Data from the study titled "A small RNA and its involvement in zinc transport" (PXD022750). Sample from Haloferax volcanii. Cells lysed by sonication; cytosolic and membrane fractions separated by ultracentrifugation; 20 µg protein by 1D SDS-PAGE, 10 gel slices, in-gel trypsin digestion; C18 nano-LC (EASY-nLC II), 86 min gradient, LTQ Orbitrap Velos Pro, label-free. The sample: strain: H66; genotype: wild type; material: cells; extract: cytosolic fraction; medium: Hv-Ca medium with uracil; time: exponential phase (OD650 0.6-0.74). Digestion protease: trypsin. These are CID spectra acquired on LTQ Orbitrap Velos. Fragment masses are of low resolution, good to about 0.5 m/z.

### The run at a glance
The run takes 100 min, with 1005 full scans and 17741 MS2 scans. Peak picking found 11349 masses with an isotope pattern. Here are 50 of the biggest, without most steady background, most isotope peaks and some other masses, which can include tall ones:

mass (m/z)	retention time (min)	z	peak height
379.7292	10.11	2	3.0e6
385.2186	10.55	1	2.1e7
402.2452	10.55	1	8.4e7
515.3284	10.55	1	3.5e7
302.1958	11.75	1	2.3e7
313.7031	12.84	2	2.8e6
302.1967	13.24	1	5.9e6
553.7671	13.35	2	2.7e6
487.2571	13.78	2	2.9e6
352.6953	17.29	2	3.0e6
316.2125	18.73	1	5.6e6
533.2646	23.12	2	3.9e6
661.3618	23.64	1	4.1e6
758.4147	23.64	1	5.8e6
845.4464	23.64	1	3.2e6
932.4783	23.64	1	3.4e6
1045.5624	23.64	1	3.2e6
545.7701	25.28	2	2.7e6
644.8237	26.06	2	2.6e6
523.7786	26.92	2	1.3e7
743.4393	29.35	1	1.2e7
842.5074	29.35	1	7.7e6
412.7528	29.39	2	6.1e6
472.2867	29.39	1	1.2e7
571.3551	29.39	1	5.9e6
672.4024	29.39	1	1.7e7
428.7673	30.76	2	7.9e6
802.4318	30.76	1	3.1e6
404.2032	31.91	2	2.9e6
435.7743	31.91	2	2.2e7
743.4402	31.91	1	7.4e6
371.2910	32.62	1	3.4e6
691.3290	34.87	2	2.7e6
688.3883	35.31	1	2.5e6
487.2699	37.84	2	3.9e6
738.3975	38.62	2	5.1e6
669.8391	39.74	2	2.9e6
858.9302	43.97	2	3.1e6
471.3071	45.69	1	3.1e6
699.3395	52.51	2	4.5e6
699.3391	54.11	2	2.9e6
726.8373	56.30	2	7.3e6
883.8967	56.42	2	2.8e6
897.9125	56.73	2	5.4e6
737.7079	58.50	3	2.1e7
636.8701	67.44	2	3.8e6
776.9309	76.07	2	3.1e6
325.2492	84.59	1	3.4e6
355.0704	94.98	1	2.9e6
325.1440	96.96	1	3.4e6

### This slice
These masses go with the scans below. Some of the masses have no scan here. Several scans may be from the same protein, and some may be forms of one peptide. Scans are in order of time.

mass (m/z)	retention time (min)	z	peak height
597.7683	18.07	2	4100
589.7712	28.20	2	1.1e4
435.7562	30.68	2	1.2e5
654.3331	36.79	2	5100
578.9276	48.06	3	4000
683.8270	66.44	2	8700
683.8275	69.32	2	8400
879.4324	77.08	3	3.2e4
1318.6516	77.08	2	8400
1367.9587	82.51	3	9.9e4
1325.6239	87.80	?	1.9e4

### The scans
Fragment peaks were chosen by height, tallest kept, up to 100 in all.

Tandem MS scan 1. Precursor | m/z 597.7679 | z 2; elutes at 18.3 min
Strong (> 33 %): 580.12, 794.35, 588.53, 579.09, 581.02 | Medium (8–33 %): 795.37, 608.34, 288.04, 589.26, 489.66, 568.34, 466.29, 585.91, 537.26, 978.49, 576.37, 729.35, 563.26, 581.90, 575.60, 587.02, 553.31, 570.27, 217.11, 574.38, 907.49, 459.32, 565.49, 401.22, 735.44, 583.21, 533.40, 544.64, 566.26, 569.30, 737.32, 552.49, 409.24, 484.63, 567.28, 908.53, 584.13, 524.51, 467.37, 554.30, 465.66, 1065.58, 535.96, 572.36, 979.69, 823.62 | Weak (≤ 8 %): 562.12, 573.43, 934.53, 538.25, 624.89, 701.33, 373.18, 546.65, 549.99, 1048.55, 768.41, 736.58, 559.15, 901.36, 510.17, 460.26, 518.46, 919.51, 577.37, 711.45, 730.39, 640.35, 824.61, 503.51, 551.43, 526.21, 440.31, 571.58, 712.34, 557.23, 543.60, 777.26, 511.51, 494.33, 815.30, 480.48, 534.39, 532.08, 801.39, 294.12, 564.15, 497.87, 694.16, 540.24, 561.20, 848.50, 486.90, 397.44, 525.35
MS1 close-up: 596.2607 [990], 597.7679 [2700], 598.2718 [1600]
Fragment matches: y2 +M(ox)K (294.12); y3 +D (409.24); y4 +G (466.29); y5 +A (537.26); y6 +A (608.34); y7 +E (737.32); y8 +G (794.35); y9 +L (907.49); y10 +A (978.49); b2 +SE (217.11); b3 +A (288.04); b4 +L (401.22); b8 (729.35); b10 +GD (901.36); b11 +M(ox) (1048.55); b5-H2O (440.31); b7-H2O (640.35); b8-H2O (711.45); b9-H2O (768.41); a4 (373.18); a8 (701.33); parent-H2O²⁺ (588.53); y4+i (467.37); y5+i (538.25); b8+i (730.39); y8+i (795.37); y9+i (908.53)
Hits:
* SEALGEAAGDM(ox)K, 99%

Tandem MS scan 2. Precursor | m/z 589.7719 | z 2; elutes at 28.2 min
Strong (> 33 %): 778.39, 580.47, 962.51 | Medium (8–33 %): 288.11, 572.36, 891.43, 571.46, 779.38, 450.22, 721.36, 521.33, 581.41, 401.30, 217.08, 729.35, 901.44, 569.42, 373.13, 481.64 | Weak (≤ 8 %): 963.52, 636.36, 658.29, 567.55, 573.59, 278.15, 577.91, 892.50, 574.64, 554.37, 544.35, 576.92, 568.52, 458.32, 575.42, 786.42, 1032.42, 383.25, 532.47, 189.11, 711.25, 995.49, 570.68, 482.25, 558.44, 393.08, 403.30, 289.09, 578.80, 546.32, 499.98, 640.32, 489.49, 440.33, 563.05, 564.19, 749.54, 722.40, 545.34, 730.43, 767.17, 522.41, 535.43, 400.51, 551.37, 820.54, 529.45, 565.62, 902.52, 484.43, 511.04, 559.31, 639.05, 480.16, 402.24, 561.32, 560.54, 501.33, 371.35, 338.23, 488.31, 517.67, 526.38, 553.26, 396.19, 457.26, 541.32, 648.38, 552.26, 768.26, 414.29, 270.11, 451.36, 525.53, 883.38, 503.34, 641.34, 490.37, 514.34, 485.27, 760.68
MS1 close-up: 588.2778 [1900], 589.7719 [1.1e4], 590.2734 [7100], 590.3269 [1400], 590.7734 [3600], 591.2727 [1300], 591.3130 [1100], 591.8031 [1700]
Compared with scan 1, this peptide measures about 15.99 Da lighter. The peaks in common include scan 1's b2, b3, b4, b8 and b10. Moved by the same mass: that scan's b11 to 1032.42, y2 to 278.15, y4 to 450.22, y5 to 521.33, y7 to 721.36.
Fragment matches: y2 +MK (278.15); y4 +GD (450.22); y5 +A (521.33); y7 +EA (721.36); y8 +G (778.39); y9 +L (891.43); y10 +A (962.51); y10²⁺ (481.64); b2 +SE (217.08); b3 +A (288.11); b4 +L (401.30); b5 +G (458.32); b7 +EA (658.29); b8 +A (729.35); b9 +G (786.42); b10 +D (901.44); b11 +M (1032.42); b3-H2O (270.11); b4-H2O (383.25); b5-H2O (440.33); b6-H2O (569.42); b7-H2O (640.32); b8-H2O (711.25); b10-H2O (883.38); a2 (189.11); a4 (373.13); parent-H2O²⁺ (580.47); b4+i (402.24); y4+i (451.36); y5+i (522.41); b7-H2O+i (641.34); y7+i (722.40); b8+i (730.43); y8+i (779.38); y9+i (892.50); b10+i (902.52); y10+i (963.52)
Hits:
* SEALGEAAGDMK, 99%

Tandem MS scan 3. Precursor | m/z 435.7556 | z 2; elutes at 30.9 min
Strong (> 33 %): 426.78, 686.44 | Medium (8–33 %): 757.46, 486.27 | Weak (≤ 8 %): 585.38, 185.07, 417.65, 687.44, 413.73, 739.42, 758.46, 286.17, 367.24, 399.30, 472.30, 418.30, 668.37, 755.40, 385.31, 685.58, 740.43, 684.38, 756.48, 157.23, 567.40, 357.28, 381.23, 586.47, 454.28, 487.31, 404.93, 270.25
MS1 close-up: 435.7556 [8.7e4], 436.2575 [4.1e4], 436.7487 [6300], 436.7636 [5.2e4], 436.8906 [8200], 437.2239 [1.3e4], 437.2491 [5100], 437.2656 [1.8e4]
Fragment matches: y6 (686.44); b2 +AL (185.07); b5 +VSD (486.27); y3-H2O (367.24); parent-H2O²⁺ (426.78); b5+i (487.31); y6+i (687.44)
Hits:
* ALVSDPLR, 40%
* AVLSDPLR, 15%
* AVLDSPLR, 10%
* other, 35%
The peaks leave doubt about the order of one residue pair.

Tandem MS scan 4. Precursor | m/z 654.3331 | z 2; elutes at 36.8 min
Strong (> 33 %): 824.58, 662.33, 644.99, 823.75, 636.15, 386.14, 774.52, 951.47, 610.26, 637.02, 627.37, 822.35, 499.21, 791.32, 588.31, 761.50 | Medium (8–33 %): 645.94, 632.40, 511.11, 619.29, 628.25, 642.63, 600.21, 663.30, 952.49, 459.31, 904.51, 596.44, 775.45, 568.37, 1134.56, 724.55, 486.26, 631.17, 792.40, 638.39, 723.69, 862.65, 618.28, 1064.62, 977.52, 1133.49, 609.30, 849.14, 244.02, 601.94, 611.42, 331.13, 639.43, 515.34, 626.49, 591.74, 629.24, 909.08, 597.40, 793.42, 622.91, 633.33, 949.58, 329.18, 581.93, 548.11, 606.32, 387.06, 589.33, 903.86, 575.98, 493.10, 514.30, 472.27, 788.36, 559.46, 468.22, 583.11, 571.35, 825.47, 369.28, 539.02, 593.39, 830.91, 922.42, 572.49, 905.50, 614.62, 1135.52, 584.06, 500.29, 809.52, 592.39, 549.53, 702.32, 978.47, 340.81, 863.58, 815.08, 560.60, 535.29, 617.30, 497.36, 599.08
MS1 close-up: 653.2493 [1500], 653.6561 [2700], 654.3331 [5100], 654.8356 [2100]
Fragment matches: y3 +GVR (331.13); y4 +Q (459.31); y5 +E (588.31); y7 +YA (822.35); y8 +E (951.47); y9 +I (1064.62); b3 +TAA (244.02); b5 +IE (486.26); b9 (977.52); b11 +GV (1133.49); b5-H2O (468.22); b7-H2O (702.32); a4 (329.18); parent-H2O²⁺ (644.99); y5+i (589.33); y8+i (952.49); b9+i (978.47)
Hits:
* TAAIEYAEQGVR, 99%

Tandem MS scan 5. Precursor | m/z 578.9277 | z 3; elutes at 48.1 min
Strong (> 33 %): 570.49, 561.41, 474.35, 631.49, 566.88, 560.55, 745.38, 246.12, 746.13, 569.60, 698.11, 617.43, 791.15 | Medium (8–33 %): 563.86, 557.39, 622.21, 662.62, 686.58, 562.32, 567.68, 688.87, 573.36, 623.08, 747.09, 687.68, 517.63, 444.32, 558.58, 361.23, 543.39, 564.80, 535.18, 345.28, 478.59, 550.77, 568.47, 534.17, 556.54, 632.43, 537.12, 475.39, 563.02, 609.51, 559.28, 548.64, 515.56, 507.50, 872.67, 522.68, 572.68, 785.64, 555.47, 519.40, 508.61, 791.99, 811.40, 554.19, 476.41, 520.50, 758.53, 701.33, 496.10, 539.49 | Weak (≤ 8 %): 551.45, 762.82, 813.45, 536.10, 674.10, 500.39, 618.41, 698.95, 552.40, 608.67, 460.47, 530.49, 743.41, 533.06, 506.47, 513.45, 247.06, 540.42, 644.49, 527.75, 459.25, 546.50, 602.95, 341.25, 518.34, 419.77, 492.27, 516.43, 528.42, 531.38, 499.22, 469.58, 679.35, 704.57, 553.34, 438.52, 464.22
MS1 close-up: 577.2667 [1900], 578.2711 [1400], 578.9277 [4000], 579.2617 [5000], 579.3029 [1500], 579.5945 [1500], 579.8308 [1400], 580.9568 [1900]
Fragment matches: y3 +EGR (361.23); y4 +L (474.35); b4 (459.25); b10²⁺ (566.88); b11²⁺ +E (631.49); y4+i (475.39)
Hits:
* ELESTDDEVNELEGR, 35%
* other, 65%

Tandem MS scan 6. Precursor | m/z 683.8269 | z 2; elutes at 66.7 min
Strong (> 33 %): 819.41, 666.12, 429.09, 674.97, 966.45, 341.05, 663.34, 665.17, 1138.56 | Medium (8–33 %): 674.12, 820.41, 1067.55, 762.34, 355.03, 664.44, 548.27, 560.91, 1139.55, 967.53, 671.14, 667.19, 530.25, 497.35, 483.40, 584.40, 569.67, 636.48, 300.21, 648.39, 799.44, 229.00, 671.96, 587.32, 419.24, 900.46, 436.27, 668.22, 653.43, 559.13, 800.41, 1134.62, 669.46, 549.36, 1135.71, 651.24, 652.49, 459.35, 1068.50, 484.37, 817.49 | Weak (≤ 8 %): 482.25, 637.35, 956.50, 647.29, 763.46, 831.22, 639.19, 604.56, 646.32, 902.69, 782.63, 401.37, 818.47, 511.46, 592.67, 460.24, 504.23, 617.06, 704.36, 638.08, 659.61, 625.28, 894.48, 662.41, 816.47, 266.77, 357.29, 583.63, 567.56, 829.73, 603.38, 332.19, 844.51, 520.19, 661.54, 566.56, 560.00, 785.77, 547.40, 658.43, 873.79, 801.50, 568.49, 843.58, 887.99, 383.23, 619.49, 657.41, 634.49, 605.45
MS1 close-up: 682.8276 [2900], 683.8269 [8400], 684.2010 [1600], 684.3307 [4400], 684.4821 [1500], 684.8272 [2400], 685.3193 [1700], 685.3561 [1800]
Fragment matches: y4 (436.27); y6 +SL (636.48); y7 +Y (799.44); y8 +T (900.46); y10 +SF (1134.62); b7 (816.47); y4-NH3 (419.24); b3-H2O (300.21); b5-H2O (548.27); parent-H2O²⁺ (674.12)
Hits:
* TESFTYSLGFGR isolated at M+2, 45%
* other, 55%

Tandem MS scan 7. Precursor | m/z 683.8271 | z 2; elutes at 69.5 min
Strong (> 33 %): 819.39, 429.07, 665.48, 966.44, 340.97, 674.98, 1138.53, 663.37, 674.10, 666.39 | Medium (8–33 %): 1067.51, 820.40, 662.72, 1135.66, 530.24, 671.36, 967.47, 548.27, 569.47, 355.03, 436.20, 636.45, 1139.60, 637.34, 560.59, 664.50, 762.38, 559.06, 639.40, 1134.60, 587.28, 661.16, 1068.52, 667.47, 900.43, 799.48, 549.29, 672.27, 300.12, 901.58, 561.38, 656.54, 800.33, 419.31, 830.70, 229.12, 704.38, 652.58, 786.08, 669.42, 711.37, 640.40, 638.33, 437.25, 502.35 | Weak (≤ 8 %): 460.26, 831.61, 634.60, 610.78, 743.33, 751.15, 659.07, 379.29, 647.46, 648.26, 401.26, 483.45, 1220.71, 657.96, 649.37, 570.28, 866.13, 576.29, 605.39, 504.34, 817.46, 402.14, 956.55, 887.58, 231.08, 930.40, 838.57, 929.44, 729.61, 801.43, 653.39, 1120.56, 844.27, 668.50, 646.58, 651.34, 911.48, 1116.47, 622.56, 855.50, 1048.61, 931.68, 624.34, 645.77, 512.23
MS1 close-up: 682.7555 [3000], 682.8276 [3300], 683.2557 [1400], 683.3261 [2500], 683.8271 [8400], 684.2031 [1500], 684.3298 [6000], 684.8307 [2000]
Fragment matches: y3 +FGR (379.29); y4 +G (436.20); y6 +SL (636.45); y7 +Y (799.48); y8 +T (900.43); y10 +SF (1134.60); b2 +TE (231.08); b8 (929.44); b3-H2O (300.12); b5-H2O (548.27); b6-H2O (711.37); b8-H2O (911.48); parent-H2O²⁺ (674.10)
Hits:
* TESFTYSLGFGR isolated at M+2, 85%
* other, 15%

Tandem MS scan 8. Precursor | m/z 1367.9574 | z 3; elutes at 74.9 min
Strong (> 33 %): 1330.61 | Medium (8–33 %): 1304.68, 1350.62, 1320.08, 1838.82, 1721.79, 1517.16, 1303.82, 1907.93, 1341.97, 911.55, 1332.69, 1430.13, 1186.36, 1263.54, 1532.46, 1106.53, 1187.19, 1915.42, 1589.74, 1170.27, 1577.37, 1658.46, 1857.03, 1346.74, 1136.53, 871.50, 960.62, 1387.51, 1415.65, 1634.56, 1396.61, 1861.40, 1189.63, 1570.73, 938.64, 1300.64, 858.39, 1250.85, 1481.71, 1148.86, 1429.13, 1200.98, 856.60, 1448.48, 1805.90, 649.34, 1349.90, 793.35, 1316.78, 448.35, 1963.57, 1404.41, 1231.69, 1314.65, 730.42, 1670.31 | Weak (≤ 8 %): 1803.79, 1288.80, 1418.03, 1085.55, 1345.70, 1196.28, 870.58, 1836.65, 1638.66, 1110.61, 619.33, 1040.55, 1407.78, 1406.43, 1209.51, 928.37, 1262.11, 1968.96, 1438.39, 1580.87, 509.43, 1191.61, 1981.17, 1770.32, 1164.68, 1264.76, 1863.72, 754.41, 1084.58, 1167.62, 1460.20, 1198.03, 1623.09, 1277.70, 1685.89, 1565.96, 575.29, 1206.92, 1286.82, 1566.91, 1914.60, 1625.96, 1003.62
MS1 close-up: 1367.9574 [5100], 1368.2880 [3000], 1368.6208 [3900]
Fragment matches: -
Hits: unidentified

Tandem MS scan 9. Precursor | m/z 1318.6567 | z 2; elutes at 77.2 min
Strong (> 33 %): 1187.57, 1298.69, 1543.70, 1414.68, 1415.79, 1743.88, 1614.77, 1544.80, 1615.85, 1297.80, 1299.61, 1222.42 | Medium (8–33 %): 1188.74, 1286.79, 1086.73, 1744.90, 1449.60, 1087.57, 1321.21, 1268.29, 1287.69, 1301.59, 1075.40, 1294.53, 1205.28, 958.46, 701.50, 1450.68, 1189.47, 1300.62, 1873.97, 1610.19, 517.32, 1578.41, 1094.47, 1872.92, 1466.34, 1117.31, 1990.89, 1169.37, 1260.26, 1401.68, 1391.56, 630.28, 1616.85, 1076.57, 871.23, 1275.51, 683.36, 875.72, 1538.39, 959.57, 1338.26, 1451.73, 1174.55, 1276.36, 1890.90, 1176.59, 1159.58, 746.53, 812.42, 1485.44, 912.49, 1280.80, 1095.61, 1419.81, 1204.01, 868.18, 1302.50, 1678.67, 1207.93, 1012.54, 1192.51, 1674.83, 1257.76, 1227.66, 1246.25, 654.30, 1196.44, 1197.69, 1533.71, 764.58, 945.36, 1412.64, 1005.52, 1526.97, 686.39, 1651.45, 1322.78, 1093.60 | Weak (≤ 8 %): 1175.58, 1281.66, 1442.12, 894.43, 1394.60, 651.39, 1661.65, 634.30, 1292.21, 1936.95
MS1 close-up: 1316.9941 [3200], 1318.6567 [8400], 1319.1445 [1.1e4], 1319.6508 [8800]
Fragment matches: y5 (517.32); y6 +I (630.28); y7 +A (701.50); y9 +EQ (958.46); y11 +TQ (1187.57); y13 +VQ (1414.68); y14 +E (1543.70); y15 +A (1614.77); y16 +E (1743.88); y17 +E (1872.92); b5 (651.39); b10 (1222.42); b12 +VQ (1449.60); b14 +TQ (1678.67); y7-H2O (683.36); y8-NH3 (812.42); b5-NH3 (634.30); b9-H2O (1075.40); b13-NH3 (1533.71); b14-NH3 (1661.65); y9+i (959.57); b9-H2O+i (1076.57); y11+i (1188.74); y13+i (1415.79); b12+i (1450.68); y14+i (1544.80); y15+i (1615.85); y16+i (1744.90); y17+i (1873.97)
Hits:
* FM(ox)LENLEEAEVQTQEQAIEALGK, 90%

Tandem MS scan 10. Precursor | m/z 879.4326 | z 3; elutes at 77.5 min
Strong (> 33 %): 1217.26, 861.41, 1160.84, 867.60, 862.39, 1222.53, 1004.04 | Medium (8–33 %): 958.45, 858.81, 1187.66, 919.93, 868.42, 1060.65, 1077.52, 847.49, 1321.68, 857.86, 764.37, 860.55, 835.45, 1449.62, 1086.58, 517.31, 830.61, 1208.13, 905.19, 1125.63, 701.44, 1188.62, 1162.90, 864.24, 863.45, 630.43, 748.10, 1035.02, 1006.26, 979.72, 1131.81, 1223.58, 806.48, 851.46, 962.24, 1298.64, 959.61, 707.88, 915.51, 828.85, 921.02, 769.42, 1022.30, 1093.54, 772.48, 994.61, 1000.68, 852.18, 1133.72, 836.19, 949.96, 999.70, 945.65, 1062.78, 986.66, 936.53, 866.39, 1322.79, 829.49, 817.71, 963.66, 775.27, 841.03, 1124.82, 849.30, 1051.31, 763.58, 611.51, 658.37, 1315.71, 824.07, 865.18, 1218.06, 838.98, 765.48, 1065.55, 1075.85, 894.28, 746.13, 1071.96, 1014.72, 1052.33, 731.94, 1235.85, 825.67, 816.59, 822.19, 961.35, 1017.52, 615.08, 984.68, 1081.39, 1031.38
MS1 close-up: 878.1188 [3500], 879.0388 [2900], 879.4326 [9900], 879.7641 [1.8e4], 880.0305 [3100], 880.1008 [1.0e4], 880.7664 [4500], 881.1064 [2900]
The same neutral mass as scan 9, in a different charge state and at about the same time. The peaks in common include scan 9's b10, b12, y5, y6, y7, y9 and y11.
Fragment matches: y5 (517.31); y6 +I (630.43); y7 +A (701.44); y8 +Q (829.49); y9 +E (958.45); y10 +Q (1086.58); y11 +T (1187.66); y12 +Q (1315.71); y12²⁺ (658.37); y13²⁺ +V (707.88); y14²⁺ +E (772.48); b6 (764.37); b9 +EEA (1093.54); b10 +E (1222.53); b11 +V (1321.68); b12 +Q (1449.62); b17²⁺ (1004.04); b18²⁺ +I (1060.65); b20²⁺ +EA (1160.84); b21²⁺ +L (1217.26); b6+i (765.48); y9+i (959.61); y11+i (1188.62); b10+i (1223.58); b11+i (1322.79)
Hits:
* FM(ox)LENLEEAEVQTQEQAIEALGK, 99%

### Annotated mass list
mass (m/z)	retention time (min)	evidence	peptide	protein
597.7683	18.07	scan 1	SEALGEAAGDM(ox)K	citZ
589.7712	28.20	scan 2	SEALGEAAGDMK	citZ
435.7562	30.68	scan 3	ALVSDPLR (only a guess)	-
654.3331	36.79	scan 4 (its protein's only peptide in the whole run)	TAAIEYAEQGVR	SDR family oxidoreductase (A0A8T5CI27) (rests on one peptide)
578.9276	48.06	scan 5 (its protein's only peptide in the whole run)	ELESTDDEVNELEGR (only a guess)	Uncharacterized protein (A0A8T5CSN0), if the peptide is right (rests on one peptide)
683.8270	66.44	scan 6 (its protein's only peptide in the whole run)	TESFTYSLGFGR isolated at M+2 (only a guess)	DUF8097 domain-containing protein (A0A558GEP0), if the peptide is right (rests on one peptide)
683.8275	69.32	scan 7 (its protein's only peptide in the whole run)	TESFTYSLGFGR isolated at M+2	DUF8097 domain-containing protein (A0A558GEP0) (rests on one peptide)
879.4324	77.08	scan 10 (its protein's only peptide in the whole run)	FM(ox)LENLEEAEVQTQEQAIEALGK	DNA-directed RNA polymerase (A0A558GC96) (rests on one peptide)
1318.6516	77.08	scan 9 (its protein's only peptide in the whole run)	FM(ox)LENLEEAEVQTQEQAIEALGK	DNA-directed RNA polymerase (A0A558GC96) (rests on one peptide)
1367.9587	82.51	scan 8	unlabelled	-
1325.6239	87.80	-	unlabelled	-